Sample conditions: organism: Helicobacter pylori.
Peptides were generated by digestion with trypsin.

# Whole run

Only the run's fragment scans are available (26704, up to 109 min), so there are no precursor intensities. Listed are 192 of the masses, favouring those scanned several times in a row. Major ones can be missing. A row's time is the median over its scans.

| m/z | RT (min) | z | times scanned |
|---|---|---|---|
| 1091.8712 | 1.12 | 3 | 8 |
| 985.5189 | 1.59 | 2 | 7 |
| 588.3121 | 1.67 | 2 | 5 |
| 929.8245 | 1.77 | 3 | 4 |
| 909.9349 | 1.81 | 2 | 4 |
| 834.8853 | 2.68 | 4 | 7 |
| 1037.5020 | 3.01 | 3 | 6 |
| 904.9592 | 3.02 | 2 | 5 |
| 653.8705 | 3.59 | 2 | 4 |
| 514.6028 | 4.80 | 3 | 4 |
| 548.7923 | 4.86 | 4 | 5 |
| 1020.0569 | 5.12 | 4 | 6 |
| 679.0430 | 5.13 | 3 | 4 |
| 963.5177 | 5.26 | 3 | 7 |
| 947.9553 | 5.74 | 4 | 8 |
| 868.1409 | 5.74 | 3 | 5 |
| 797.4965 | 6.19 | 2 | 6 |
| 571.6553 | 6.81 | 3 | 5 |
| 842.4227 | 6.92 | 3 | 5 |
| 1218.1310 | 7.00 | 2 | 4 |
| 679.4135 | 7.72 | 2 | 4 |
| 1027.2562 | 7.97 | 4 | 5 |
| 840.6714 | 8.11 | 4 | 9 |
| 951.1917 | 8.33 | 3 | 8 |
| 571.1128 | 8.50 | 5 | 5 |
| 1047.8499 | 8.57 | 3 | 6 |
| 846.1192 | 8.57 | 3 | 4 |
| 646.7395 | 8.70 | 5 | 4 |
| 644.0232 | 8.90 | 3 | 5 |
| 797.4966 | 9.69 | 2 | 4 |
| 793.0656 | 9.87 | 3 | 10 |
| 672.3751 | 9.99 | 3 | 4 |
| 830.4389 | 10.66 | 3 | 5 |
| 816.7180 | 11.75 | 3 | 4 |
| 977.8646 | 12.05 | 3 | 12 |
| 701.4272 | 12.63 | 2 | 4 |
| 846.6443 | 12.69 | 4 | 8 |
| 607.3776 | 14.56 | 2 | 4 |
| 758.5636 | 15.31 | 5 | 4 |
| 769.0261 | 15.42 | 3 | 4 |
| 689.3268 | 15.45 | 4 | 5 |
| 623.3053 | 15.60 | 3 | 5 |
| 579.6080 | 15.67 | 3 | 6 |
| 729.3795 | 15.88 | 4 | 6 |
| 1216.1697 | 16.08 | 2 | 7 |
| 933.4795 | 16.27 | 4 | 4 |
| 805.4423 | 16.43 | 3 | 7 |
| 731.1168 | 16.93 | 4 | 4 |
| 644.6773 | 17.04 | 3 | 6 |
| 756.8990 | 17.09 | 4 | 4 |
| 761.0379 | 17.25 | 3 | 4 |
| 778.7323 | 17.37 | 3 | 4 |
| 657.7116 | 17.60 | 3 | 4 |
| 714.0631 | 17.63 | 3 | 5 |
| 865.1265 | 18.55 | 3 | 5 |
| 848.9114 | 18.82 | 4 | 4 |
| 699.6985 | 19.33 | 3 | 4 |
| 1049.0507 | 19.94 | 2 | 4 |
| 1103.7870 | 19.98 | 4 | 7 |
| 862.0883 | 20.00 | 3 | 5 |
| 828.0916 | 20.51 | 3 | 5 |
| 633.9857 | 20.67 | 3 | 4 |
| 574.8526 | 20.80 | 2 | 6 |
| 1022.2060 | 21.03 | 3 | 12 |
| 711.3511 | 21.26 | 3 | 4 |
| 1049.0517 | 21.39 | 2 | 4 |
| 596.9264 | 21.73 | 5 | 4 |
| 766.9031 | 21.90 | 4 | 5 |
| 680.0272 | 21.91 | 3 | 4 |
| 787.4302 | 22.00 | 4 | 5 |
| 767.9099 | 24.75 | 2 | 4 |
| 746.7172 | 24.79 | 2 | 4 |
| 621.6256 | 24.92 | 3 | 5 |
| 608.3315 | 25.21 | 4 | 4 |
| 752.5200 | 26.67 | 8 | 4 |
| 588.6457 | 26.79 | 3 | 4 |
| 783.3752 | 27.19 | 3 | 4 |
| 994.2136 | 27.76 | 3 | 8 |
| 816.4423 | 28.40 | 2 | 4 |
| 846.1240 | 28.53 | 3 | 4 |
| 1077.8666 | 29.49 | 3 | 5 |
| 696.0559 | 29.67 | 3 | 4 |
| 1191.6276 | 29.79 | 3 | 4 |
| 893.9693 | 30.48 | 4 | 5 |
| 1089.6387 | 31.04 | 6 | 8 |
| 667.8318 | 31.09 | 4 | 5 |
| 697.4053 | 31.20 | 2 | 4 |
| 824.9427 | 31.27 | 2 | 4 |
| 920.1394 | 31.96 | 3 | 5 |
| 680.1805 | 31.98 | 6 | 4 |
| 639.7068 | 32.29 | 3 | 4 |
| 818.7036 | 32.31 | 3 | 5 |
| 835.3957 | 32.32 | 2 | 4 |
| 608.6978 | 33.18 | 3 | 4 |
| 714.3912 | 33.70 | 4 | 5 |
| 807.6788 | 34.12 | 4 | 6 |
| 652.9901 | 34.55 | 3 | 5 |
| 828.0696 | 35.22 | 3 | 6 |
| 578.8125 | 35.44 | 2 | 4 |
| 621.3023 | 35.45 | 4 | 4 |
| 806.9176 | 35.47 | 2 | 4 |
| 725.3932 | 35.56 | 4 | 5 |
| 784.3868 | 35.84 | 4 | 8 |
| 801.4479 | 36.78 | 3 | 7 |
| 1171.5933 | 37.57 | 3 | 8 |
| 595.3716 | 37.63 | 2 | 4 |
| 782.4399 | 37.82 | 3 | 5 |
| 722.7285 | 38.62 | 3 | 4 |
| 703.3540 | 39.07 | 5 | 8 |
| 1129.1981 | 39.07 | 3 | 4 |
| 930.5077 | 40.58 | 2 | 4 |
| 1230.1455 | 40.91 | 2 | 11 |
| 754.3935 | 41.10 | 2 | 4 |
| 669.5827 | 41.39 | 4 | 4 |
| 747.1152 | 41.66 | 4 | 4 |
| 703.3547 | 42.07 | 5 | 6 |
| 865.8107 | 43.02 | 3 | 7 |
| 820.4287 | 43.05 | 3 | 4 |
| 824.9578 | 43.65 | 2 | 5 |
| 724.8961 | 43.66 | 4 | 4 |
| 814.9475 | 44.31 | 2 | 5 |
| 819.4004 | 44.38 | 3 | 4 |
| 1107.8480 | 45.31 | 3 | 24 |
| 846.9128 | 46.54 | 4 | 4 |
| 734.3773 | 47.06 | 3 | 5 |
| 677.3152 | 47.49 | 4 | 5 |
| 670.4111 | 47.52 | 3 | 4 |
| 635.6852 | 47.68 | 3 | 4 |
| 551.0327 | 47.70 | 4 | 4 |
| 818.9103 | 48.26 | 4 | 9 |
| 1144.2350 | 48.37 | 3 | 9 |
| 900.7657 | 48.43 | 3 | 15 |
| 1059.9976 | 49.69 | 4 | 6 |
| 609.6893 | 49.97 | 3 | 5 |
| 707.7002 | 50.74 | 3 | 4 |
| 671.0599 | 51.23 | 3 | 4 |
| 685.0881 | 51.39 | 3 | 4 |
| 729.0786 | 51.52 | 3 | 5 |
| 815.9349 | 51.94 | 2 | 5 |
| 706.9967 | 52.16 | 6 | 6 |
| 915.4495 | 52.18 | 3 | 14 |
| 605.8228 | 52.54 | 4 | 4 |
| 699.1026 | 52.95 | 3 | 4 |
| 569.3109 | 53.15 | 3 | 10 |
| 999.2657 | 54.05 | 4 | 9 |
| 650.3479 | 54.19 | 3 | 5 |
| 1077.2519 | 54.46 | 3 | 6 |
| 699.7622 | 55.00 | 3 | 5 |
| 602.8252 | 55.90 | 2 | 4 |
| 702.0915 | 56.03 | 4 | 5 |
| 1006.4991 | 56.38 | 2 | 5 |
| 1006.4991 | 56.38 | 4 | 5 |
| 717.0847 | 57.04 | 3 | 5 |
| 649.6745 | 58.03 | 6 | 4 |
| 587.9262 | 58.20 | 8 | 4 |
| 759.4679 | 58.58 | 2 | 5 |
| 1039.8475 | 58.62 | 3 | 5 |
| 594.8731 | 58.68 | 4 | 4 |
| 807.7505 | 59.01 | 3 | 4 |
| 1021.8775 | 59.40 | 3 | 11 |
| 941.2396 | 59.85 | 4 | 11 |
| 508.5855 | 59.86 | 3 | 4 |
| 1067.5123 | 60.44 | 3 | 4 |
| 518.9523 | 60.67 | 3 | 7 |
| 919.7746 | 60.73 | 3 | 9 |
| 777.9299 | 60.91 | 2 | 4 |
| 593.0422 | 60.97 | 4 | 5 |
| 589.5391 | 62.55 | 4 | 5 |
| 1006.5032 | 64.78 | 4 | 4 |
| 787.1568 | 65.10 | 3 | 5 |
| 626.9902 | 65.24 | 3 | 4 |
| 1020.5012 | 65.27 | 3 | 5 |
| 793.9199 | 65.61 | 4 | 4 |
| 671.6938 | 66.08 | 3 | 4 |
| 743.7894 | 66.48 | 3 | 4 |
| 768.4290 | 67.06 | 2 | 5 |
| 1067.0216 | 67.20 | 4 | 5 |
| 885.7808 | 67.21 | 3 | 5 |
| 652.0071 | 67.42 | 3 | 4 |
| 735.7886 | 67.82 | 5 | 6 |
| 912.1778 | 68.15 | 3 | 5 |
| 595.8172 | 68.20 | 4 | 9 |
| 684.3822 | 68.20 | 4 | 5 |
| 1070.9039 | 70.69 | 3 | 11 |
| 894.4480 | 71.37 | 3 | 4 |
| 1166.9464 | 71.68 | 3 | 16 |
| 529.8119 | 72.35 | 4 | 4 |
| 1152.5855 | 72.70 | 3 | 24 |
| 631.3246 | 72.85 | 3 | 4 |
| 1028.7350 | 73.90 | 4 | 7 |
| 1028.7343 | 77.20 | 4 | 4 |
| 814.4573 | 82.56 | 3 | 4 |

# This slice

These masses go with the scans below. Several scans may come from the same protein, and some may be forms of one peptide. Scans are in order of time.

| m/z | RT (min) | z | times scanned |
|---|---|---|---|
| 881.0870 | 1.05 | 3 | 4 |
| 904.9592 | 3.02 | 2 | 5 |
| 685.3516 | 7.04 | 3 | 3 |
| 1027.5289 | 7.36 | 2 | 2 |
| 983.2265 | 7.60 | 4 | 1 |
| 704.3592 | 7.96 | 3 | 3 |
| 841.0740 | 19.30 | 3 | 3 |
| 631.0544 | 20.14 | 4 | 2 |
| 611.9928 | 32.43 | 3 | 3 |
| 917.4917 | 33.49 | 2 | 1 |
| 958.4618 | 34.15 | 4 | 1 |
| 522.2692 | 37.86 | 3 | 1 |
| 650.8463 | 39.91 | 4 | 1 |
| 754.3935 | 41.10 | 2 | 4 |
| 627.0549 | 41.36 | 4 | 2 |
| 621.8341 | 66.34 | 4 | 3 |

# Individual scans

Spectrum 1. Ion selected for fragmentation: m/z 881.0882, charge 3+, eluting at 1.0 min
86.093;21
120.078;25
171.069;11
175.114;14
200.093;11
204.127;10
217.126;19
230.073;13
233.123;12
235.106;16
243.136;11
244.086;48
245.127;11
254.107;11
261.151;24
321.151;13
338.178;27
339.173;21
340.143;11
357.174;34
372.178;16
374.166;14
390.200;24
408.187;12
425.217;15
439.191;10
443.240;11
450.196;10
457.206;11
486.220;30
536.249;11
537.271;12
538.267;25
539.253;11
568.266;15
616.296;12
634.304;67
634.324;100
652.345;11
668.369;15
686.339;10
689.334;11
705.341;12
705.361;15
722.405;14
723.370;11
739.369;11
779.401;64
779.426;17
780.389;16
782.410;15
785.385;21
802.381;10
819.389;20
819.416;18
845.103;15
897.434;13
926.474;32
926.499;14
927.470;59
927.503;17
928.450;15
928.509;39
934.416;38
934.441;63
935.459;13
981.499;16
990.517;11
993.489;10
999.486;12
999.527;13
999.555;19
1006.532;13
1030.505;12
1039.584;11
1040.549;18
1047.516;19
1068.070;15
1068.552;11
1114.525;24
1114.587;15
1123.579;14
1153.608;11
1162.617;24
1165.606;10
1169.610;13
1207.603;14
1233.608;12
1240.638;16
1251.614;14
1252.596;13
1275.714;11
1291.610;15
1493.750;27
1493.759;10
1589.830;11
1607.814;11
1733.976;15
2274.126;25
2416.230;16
Assignments: 120.078 = imm. F | 261.151 = y3 | 390.200 = y4 | 537.271 = y5 | 634.324 = y6 | 705.361 = y7 | 785.385 = b7 | 802.381 = y8-NH3 | 819.389 = y8 | 934.416 = y9 | 981.499 = b9-H2O | 999.527 = b9 | 1030.505 = y10-NH3 | 1040.549 = y19-H2O++ | 1047.516 = y10 | 1114.525 = b10 | 1233.608 = y12-H2O | 1251.614 = y12
Peptide candidates:
* AQNDDKLTIDFEGFIDNAPFEGGK, 0.99

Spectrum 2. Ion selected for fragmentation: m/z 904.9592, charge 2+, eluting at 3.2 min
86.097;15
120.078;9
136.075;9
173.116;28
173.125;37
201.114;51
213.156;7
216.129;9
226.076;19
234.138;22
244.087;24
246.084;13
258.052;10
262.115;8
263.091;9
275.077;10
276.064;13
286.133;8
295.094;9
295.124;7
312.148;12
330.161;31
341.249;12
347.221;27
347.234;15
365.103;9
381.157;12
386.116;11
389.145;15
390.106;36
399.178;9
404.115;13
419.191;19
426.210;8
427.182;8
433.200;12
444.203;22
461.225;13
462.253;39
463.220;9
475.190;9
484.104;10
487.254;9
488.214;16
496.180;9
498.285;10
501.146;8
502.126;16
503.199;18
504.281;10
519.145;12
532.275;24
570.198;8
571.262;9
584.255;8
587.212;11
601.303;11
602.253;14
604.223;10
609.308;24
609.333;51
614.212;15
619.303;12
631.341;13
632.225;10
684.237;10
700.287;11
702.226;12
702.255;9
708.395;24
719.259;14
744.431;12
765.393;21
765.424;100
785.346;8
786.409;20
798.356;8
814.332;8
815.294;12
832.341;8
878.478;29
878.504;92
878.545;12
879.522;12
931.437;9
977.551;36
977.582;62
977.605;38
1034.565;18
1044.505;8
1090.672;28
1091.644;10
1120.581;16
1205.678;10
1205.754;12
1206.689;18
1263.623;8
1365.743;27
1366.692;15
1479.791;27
Assignments: 86.097 = imm. L/I | 120.078 = imm. F | 173.125 = a2 | 330.161 = b3 | 347.234 = y3 | 390.106 = internal NC(cam)D | 419.191 = internal GVFD | 427.182 = b4-NH3 | 444.203 = b4 | 462.253 = y4 | 463.220 = internal FDLS | 587.212 = b5-NH3 | 609.333 = y5 | 702.226 = b6-NH3 | 708.395 = y6 | 719.259 = b6 | 765.424 = y7 | 814.332 = b7-H2O | 832.341 = b7 | 878.504 = y8 | 931.437 = b8 | 977.582 = y9 | 1044.505 = b9 | 1090.672 = y10 | 1205.678 = y11
Peptide candidates:
* SLENC(cam)DIVLGVFDLSK, 0.99

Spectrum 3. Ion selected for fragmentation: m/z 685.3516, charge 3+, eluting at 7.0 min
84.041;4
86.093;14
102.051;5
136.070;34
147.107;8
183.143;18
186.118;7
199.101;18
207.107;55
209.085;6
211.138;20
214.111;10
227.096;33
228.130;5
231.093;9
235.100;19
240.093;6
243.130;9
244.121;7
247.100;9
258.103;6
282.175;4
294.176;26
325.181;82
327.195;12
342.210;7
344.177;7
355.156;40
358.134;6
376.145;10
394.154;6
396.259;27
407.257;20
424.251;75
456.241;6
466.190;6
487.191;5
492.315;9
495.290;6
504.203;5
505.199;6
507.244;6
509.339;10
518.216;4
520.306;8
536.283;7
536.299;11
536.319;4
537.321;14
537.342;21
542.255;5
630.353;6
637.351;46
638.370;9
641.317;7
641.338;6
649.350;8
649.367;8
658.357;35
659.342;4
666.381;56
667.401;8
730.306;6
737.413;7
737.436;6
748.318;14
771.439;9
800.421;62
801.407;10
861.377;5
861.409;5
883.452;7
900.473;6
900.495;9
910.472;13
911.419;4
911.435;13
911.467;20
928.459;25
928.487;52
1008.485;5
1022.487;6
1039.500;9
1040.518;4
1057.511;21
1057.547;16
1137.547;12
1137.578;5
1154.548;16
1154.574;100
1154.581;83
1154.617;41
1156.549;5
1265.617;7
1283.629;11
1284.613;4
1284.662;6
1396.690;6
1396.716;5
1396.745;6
Assignments: 86.093 = imm. L/I | 294.176 = y2 | 344.177 = internal TEL | 355.156 = internal PEQ | 407.257 = y3 | 424.251 = internal PLNV | 456.241 = internal NVLE | 507.244 = internal YTEL | 536.299 = y4 | 542.255 = b5-NH3 | 630.353 = a6 | 637.351 = y5 | 641.338 = b6-NH3 | 658.357 = b6 | 666.381 = internal PLNVLE | 771.439 = b7 | 800.421 = y6 | 883.452 = b8-NH3 | 900.473 = b8 | 910.472 = y15++ | 911.467 = y7-NH3 | 928.487 = y7 | 1039.500 = y8-H2O | 1057.511 = y8 | 1137.547 = y9-NH3 | 1154.574 = y9 | 1265.617 = y10-H2O | 1283.629 = y10 | 1396.690 = y11
Peptide candidates:
* AYPLNVLEPEQYTELFK, 0.99

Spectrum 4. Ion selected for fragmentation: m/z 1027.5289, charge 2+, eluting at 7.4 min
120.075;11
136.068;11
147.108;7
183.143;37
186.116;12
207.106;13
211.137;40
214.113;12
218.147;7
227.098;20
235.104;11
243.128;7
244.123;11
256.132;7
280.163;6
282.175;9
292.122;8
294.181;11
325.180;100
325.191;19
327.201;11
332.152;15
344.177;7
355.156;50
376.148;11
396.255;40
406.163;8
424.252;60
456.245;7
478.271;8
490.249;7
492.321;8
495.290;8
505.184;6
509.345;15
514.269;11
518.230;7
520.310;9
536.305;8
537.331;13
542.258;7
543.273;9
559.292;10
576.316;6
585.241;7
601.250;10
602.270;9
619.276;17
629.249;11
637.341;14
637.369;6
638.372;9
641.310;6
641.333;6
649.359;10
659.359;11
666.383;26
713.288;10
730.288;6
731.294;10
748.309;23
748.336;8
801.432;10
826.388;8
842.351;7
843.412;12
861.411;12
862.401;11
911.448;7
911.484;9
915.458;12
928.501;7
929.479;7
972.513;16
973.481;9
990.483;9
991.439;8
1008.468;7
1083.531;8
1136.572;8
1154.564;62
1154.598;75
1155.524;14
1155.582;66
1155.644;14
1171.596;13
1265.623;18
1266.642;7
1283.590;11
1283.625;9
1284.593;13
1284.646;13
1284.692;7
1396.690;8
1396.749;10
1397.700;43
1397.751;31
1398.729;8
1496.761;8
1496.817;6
The same neutral mass as scan 3, in a different charge state and at about the same time. Recurring here: scan 3's y2, y4, y5, y9, y10 and y11.
Assignments: 235.104 = b2 | 294.181 = y2 | 332.152 = b3 | 536.305 = y4 | 542.258 = b5-NH3 | 559.292 = b5 | 637.341 = y5 | 641.333 = b6-NH3 | 911.448 = y7-NH3 | 1136.572 = y9-H2O | 1154.564 = y9 | 1265.623 = y10-H2O | 1283.625 = y10 | 1396.690 = y11
Peptide candidates:
* AYPLNVLEPEQYTELFK, 0.90

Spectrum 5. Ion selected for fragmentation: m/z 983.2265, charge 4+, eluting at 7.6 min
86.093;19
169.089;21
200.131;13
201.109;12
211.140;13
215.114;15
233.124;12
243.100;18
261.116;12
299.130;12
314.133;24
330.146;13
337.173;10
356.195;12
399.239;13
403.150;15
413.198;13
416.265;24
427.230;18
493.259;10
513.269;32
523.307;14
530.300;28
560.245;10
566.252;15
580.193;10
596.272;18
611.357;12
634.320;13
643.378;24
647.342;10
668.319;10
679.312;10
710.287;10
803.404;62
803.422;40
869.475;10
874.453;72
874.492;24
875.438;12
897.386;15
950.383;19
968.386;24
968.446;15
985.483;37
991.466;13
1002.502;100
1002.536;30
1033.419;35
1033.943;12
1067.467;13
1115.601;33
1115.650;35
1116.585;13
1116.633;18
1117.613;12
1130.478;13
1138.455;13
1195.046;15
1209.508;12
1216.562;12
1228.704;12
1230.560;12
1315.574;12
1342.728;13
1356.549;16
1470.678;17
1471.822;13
Assignments: 356.195 = internal QNI | 399.239 = y4-NH3 | 403.150 = internal TGED | 416.265 = y4 | 427.230 = internal LAQN | 513.269 = y5-NH3 | 530.300 = y5 | 566.252 = b5 | 596.272 = internal PYSFT | 643.378 = y6 | 803.422 = y7 | 874.453 = y8 | 950.383 = b9-H2O | 968.386 = b9 | 985.483 = y9-NH3 | 1002.502 = y9 | 1033.419 = b18++ | 1067.467 = b10 | 1115.601 = y10 | 1195.046 = b21++ | 1209.508 = b11-H2O | 1228.704 = y11 | 1230.560 = b22++ | 1342.728 = y12 | 1356.549 = b12
Peptide candidates:
* APYSFTGEDVC(cam)EIQC(cam)HGNPLLAQNILQAC(cam)LNLGAR, 0.90

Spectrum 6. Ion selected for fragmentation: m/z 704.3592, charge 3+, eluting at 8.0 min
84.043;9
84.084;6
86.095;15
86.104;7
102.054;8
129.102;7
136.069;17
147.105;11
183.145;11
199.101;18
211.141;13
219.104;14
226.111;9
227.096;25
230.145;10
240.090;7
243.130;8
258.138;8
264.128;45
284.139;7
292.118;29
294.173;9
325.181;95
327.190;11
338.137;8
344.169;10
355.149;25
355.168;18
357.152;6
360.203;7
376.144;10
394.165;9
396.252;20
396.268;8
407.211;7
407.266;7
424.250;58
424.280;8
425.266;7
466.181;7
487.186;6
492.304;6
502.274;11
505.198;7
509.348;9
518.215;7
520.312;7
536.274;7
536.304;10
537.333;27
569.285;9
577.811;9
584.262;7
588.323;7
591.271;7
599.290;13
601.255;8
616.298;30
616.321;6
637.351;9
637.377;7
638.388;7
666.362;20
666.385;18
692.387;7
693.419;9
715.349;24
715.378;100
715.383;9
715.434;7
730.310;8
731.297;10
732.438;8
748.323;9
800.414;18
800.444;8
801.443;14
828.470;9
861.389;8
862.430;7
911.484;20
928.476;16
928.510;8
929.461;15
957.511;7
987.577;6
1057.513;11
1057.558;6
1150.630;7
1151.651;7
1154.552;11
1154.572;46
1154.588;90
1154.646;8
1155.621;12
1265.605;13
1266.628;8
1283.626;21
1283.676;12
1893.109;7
Relative to scan 4, the neutral mass is about 57.01 Da heavier. Recurring here: that scan's y4, y5, y9 and y10. Shifted by that mass: that scan's b5 to 616.298.
Assignments: 84.043 = imm. E-H2O | 86.095 = imm. L/I | 102.054 = imm. E | 129.102 = y1-H2O | 407.266 = y3 | 502.274 = b4 | 536.304 = y4 | 569.285 = y9-NH3++ | 599.290 = b5-NH3 | 616.298 = b5 | 637.351 = y5 | 666.385 = internal PLNVLE | 715.378 = b6 | 800.414 = y6 | 828.470 = b7 | 928.476 = y7 | 957.511 = b8 | 1057.513 = y8 | 1154.572 = y9 | 1265.605 = y10-H2O | 1283.626 = y10
Peptide candidates:
* (cam)-AYPLNVLEPEQYTELFK, 0.70

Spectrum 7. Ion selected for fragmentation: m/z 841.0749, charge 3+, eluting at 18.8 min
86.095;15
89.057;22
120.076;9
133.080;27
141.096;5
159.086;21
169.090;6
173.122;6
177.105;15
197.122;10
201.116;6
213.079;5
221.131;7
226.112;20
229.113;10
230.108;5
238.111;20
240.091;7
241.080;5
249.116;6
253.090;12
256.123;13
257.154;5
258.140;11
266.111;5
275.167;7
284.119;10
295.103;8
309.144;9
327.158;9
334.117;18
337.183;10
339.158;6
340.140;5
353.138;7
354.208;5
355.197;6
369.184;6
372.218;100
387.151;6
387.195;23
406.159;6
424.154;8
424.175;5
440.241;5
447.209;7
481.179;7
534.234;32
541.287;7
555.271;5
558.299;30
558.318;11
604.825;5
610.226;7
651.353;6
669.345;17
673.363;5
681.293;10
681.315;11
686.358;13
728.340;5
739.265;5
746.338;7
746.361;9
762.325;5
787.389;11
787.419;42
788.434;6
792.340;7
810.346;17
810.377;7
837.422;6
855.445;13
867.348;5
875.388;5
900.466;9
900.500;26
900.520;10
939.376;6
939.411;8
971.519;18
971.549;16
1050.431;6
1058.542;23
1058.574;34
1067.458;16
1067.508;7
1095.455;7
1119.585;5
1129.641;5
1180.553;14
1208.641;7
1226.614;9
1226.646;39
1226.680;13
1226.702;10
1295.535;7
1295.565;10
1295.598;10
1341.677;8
Assignments: 86.095 = imm. L/I | 258.140 = y2-NH3 | 275.167 = y2 | 355.197 = y3-NH3 | 372.218 = y3 | 387.151 = internal EEQ | 387.195 = b3 | 406.159 = internal FEE | 424.154 = internal M(ox)FE | 534.234 = b4 | 541.287 = y4-NH3 | 558.299 = y4 | 604.825 = y11-H2O++ | 610.226 = internal WM(ox)FE | 669.345 = y5-NH3 | 681.315 = b5 | 686.358 = y5 | 787.419 = y6 | 792.340 = b6-H2O | 810.346 = b6 | 875.388 = b7-CH4SO | 900.500 = y7 | 939.376 = b7 | 971.519 = y8 | 1050.431 = b8-NH3 | 1058.574 = y9 | 1067.458 = b8 | 1180.553 = b9 | 1208.641 = y11-H2O | 1226.646 = y11 | 1295.565 = b10 | 1341.677 = y12
Peptide candidates:
* SLWM(ox)FEEQIDPASALTQWPQK, 0.99

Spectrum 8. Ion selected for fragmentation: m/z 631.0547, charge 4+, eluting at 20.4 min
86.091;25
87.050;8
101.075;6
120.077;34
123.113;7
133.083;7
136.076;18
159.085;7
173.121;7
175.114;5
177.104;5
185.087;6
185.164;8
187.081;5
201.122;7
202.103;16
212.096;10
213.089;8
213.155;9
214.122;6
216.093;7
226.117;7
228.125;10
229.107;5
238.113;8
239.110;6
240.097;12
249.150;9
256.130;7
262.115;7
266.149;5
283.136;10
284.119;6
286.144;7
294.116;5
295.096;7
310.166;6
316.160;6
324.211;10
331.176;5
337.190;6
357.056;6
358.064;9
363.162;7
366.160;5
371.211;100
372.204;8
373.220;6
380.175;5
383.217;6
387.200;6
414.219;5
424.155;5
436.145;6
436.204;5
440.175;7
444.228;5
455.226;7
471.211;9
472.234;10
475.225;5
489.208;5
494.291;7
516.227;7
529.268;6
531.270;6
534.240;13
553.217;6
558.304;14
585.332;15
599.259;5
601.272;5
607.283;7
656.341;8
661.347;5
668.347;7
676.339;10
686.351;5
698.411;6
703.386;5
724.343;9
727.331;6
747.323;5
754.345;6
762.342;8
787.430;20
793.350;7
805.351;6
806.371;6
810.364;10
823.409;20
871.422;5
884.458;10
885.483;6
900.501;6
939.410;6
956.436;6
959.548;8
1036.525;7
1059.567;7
Same neutral mass as scan 7, in a different charge state, but 2 min later. Shared peaks include scan 7's b3, b4, b6, y4, y5 and y7.
Assignments: 201.122 = b2 | 387.200 = b3 | 516.227 = b4-H2O | 534.240 = b4 | 558.304 = y4 | 686.351 = y5 | 810.364 = b6 | 900.501 = y7 | 939.410 = b7
Peptide candidates:
* SLWM(ox)FEEQIDPASALTQWPQK, 0.90

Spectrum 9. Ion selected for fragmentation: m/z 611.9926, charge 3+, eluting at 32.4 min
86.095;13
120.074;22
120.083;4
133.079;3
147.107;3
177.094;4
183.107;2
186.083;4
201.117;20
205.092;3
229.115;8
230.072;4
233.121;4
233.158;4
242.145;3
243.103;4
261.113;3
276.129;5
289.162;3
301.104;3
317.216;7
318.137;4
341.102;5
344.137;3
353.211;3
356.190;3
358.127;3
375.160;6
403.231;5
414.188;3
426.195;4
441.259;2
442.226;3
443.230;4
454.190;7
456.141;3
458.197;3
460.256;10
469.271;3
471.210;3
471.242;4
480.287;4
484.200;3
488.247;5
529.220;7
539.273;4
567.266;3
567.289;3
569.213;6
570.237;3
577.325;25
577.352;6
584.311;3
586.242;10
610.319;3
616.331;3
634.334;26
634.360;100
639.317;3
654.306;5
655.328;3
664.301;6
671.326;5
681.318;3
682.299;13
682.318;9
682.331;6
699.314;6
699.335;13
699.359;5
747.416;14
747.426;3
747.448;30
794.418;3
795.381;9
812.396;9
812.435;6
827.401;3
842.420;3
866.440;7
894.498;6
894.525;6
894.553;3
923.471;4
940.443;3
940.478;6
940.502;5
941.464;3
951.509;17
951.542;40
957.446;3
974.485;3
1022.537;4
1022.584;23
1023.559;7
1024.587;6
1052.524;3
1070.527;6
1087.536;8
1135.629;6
Assignments: 86.095 = imm. L/I | 120.083 = imm. F | 229.115 = b2 | 317.216 = y3 | 356.190 = internal NAGL | 458.197 = b4 | 480.287 = y4 | 529.220 = b5 | 569.213 = b6-NH3 | 577.325 = y5 | 586.242 = b6 | 634.360 = y6 | 681.318 = b7-H2O | 682.299 = b7-NH3 | 699.335 = b7 | 747.448 = y7 | 794.418 = b8-H2O | 795.381 = b8-NH3 | 866.440 = b9-NH3 | 894.498 = y8 | 940.478 = b10 | 951.542 = y9 | 1022.584 = y10 | 1070.527 = b11-NH3 | 1087.536 = b11 | 1135.629 = y11
Peptide candidates:
* DLDNAGLIAGFIGPYGLK, 0.99

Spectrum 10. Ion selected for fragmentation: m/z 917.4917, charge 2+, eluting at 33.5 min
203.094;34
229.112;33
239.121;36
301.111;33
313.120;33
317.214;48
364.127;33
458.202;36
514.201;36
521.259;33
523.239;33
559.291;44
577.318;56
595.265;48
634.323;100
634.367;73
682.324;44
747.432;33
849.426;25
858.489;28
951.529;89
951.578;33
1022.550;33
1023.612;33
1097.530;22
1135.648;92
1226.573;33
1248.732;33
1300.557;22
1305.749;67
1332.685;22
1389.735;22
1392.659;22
The same neutral mass as scan 9, in a different charge state. The peaks in common include scan 9's y3, y6, y7, y9 and y11.
Assignments: 301.111 = internal DNA | 317.214 = y3 | 634.367 = y6 | 747.432 = y7 | 951.529 = y9 | 1022.550 = y10 | 1135.648 = y11 | 1248.732 = y12 | 1305.749 = y13
Peptide candidates:
* DLDNAGLIAGFIGPYGLK, 0.90

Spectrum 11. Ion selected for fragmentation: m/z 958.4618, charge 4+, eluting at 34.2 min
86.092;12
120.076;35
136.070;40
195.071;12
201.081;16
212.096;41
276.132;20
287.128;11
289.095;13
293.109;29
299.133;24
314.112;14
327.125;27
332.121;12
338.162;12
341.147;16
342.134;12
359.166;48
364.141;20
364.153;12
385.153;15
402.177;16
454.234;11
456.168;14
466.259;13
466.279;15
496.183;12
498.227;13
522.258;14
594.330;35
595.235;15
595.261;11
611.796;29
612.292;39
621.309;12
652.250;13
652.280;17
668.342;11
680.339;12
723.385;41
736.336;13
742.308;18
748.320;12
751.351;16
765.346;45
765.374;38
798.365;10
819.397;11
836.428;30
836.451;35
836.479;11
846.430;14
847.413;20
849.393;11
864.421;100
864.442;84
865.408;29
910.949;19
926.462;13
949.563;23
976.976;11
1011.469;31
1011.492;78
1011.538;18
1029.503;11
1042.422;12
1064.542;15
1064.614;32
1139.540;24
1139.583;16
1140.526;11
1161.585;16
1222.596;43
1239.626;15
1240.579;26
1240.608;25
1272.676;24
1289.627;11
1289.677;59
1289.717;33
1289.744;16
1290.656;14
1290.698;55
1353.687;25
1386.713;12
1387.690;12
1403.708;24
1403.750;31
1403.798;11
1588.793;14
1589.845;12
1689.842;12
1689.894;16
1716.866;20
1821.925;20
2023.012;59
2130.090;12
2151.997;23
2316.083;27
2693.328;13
Assignments: 466.279 = y3 | 522.258 = b5 | 594.330 = y4 | 611.796 = b11-H2O++ | 612.292 = b11-NH3++ | 668.342 = b12-H2O++ | 723.385 = y5 | 748.320 = b7-NH3 | 765.346 = b7 | 836.428 = y14-H2O++ | 836.451 = y6 | 864.421 = b8 | 910.949 = y15++ | 949.563 = y7 | 1011.492 = b9 | 1139.540 = b10 | 1222.596 = b11-H2O | 1240.608 = b11 | 1272.676 = y10-NH3 | 1289.677 = y10 | 1353.687 = b12 | 1386.713 = y11-NH3 | 1403.708 = y11 | 1588.793 = y13 | 1689.842 = y14 | 2023.012 = y17 | 2151.997 = y18
Peptide candidates:
* IGVHDNEVFQTLYYEAMMTGQNPENLIEQYRK, 0.99

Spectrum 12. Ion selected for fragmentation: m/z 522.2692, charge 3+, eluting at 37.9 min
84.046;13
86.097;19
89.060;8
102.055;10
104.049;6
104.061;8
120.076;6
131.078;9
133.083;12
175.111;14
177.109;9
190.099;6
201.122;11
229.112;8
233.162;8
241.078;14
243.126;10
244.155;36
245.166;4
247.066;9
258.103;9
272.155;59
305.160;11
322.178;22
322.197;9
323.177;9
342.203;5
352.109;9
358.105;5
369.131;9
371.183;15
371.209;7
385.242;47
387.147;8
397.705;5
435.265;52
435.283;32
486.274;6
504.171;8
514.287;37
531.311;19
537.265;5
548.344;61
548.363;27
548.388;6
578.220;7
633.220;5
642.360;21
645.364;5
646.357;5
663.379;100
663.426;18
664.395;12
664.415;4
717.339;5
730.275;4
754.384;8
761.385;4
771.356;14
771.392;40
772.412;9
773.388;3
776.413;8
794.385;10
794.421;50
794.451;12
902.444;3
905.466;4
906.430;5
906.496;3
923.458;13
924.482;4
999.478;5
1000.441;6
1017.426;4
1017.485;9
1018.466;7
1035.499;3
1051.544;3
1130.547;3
Assignments: 84.046 = imm. E-H2O | 86.097 = imm. L/I | 102.055 = imm. E | 305.160 = y2-NH3 | 342.203 = internal DLL | 385.242 = b3 | 435.265 = y3 | 514.287 = b4 | 548.363 = y4 | 645.364 = y5-H2O | 646.357 = y5-NH3 | 663.379 = y5 | 771.392 = b6 | 776.413 = y6-H2O | 794.421 = y6 | 902.444 = b7 | 905.466 = y7-H2O | 906.430 = y7-NH3 | 923.458 = y7 | 1000.441 = b8-NH3 | 1051.544 = y8 | 1130.547 = b9
Peptide candidates:
* (cam)-TIIEQEMDLLFR, 0.70

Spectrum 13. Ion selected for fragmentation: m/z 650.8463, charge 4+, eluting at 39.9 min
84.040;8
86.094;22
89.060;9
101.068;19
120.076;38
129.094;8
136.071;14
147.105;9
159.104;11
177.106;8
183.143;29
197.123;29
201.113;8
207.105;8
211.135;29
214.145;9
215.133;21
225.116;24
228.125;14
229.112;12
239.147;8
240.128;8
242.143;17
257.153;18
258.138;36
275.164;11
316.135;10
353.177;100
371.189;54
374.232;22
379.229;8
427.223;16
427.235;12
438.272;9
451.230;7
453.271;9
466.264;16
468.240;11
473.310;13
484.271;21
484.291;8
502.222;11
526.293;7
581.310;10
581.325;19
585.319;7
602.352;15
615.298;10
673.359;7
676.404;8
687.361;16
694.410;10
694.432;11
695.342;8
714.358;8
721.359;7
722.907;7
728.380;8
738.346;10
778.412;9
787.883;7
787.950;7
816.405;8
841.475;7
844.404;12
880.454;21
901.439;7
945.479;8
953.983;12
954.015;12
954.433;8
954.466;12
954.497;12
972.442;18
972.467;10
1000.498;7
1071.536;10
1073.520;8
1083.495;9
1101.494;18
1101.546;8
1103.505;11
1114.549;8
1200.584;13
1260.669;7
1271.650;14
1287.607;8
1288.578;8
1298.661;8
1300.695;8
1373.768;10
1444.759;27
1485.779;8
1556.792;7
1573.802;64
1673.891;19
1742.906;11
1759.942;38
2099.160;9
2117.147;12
Assignments: 86.094 = imm. L/I | 353.177 = b3-H2O | 371.189 = b3 | 466.264 = b4-H2O | 473.310 = y4 | 484.271 = b4 | 581.325 = b5 | 585.319 = y5-NH3 | 602.352 = y5 | 676.404 = b6-H2O | 687.361 = y11++ | 694.410 = b6 | 714.358 = y12-NH3++ | 778.412 = y13-H2O++ | 841.475 = b7 | 880.454 = y15++ | 945.479 = y16-NH3++ | 953.983 = y16++ | 1444.759 = y12 | 1556.792 = y13-NH3 | 1573.802 = y13 | 1742.906 = y15-NH3 | 2117.147 = y18
Peptide candidates:
* ELQIPLFSVEAIRENMQEVVQK, 0.90

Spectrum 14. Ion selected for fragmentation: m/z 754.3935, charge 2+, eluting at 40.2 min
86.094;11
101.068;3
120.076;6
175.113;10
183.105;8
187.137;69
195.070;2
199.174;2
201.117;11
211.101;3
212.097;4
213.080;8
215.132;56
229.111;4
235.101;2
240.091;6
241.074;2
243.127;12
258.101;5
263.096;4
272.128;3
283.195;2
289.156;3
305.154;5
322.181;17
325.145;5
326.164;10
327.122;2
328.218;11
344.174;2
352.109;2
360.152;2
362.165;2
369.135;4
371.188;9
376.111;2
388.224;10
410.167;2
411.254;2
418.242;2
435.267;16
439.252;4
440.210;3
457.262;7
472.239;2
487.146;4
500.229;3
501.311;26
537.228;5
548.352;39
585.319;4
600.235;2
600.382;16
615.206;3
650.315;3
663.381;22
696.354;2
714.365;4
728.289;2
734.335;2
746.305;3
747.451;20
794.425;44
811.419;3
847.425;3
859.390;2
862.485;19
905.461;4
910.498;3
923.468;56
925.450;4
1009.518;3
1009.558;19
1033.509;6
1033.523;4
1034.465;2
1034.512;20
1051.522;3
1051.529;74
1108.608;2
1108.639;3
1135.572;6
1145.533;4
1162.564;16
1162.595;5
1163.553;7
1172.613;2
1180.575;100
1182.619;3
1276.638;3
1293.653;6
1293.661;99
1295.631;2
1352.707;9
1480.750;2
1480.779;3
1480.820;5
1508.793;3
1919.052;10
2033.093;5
Assignments: 86.094 = imm. L/I | 328.218 = b3 | 418.242 = y3-NH3 | 435.267 = y3 | 439.252 = b4-H2O | 457.262 = b4 | 548.352 = y4 | 585.319 = b5 | 663.381 = y5 | 696.354 = b6-H2O | 714.365 = b6 | 794.425 = y6 | 905.461 = y7-H2O | 923.468 = y7 | 1033.509 = y8-H2O | 1034.512 = y8-NH3 | 1051.522 = y8 | 1162.564 = y9-H2O | 1163.553 = y9-NH3 | 1180.575 = y9 | 1276.638 = y10-NH3 | 1293.653 = y10
Peptide candidates:
* TIIEQEMDLLFR, 0.99

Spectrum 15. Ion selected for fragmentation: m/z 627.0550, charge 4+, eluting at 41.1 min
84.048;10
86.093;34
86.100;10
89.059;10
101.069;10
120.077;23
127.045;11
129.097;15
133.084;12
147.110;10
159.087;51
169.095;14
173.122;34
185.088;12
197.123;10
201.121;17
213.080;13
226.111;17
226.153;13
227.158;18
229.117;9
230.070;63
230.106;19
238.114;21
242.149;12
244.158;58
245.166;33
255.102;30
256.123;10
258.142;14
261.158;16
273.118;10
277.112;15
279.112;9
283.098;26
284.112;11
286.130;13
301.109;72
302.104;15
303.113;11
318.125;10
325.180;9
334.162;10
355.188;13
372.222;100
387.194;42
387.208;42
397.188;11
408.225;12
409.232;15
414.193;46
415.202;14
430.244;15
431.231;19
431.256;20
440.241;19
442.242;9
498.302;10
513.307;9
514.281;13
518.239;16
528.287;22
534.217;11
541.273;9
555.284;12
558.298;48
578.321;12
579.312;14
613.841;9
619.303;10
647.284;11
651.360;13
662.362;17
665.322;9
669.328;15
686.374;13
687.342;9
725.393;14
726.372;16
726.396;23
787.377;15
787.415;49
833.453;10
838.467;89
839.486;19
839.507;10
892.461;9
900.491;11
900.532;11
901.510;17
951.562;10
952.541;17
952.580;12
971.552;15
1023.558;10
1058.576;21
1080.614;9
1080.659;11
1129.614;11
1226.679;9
Relative to scan 8, this peptide measures about 16.00 Da lighter. Recurring here: that scan's b2, b3, y4 and y7. Moved by the same mass: that scan's b4 to 518.239.
Assignments: 86.100 = imm. L/I | 147.110 = y1 | 201.121 = b2 | 258.142 = y2-NH3 | 372.222 = y3 | 387.208 = b3 | 442.242 = y7-NH3++ | 518.239 = b4 | 541.273 = y4-NH3 | 558.298 = y4 | 613.841 = y11++ | 665.322 = b5 | 669.328 = y5-NH3 | 686.374 = y5 | 787.415 = y6 | 900.491 = y7 | 971.552 = y8 | 1058.576 = y9 | 1129.614 = y10 | 1226.679 = y11
Peptide candidates:
* SLWMFEEQIDPASALTQWPQK, 0.99

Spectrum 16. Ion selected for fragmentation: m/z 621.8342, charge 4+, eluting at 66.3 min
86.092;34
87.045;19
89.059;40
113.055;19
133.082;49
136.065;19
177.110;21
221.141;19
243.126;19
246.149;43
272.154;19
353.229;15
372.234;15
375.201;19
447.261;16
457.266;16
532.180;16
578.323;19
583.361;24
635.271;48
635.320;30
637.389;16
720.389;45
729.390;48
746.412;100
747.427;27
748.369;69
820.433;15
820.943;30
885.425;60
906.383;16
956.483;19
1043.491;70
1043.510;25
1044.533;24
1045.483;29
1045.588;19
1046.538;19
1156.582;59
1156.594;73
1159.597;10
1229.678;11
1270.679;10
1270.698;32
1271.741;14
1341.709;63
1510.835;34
Assignments: 375.201 = y3 | 583.361 = b5 | 635.271 = y5 | 720.389 = y13++ | 729.390 = b6-NH3 | 746.412 = b6 | 748.369 = y6 | 820.433 = y15++ | 885.425 = y7 | 1043.491 = y9 | 1045.588 = b9 | 1156.582 = y10 | 1510.835 = b14-H2O
Peptide candidates:
* GIK(cam)LNYVEAVALISAHIMEEAR, 0.15
* (cam)-GIKLNYVEAVALISAHIMEEAR, 0.15
Localization is not certain.

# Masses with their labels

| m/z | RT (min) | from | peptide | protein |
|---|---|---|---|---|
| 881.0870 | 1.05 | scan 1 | AQNDDKLTIDFEGFIDNAPFEGGK | tig |
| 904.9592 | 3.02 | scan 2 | SLENC(cam)DIVLGVFDLSK | mnmE |
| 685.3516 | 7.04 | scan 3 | AYPLNVLEPEQYTELFK | fabL |
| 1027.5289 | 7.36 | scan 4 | AYPLNVLEPEQYTELFK | fabL |
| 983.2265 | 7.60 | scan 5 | APYSFTGEDVC(cam)EIQC(cam)HGNPLLAQNILQAC(cam)LNLGAR | a variant or close relative of mnmE |
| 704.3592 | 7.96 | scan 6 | (cam)-AYPLNVLEPEQYTELFK (uncertain) | fabL, if the peptide is right |
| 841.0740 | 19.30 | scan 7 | SLWM(ox)FEEQIDPASALTQWPQK | 4Fe-4S binding protein (A0AAE7TRJ9) |
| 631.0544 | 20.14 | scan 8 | SLWM(ox)FEEQIDPASALTQWPQK | 4Fe-4S binding protein (A0AAE7TRJ9) |
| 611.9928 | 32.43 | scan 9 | DLDNAGLIAGFIGPYGLK | a variant or close relative of proS |
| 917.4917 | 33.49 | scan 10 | DLDNAGLIAGFIGPYGLK | a variant or close relative of proS |
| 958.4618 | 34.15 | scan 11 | IGVHDNEVFQTLYYEAMMTGQNPENLIEQYRK | tig |
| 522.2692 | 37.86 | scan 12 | (cam)-TIIEQEMDLLFR (uncertain) | tig, if the peptide is right |
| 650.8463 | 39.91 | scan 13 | ELQIPLFSVEAIRENMQEVVQK | Arginase (A0A6F8E8G8) |
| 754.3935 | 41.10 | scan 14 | TIIEQEMDLLFR | tig |
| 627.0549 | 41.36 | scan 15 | SLWMFEEQIDPASALTQWPQK | 4Fe-4S binding protein (A0AAE7TRJ9) |
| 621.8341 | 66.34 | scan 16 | GIK(cam)LNYVEAVALISAHIMEEAR (only a guess) | ureA, if the peptide is right |

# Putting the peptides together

- Scans 1, 11 and 14: 3 peptides of Trigger factor (tig, P56420). These scans cover residues 162-185, 312-323 and 374-405 of its 451 residues. Scan 12 may belong here too.
- Scans 2 and 5: 2 peptides of tRNA modification GTPase MnmE (mnmE, A0A7K1NZN0) or of its close relatives.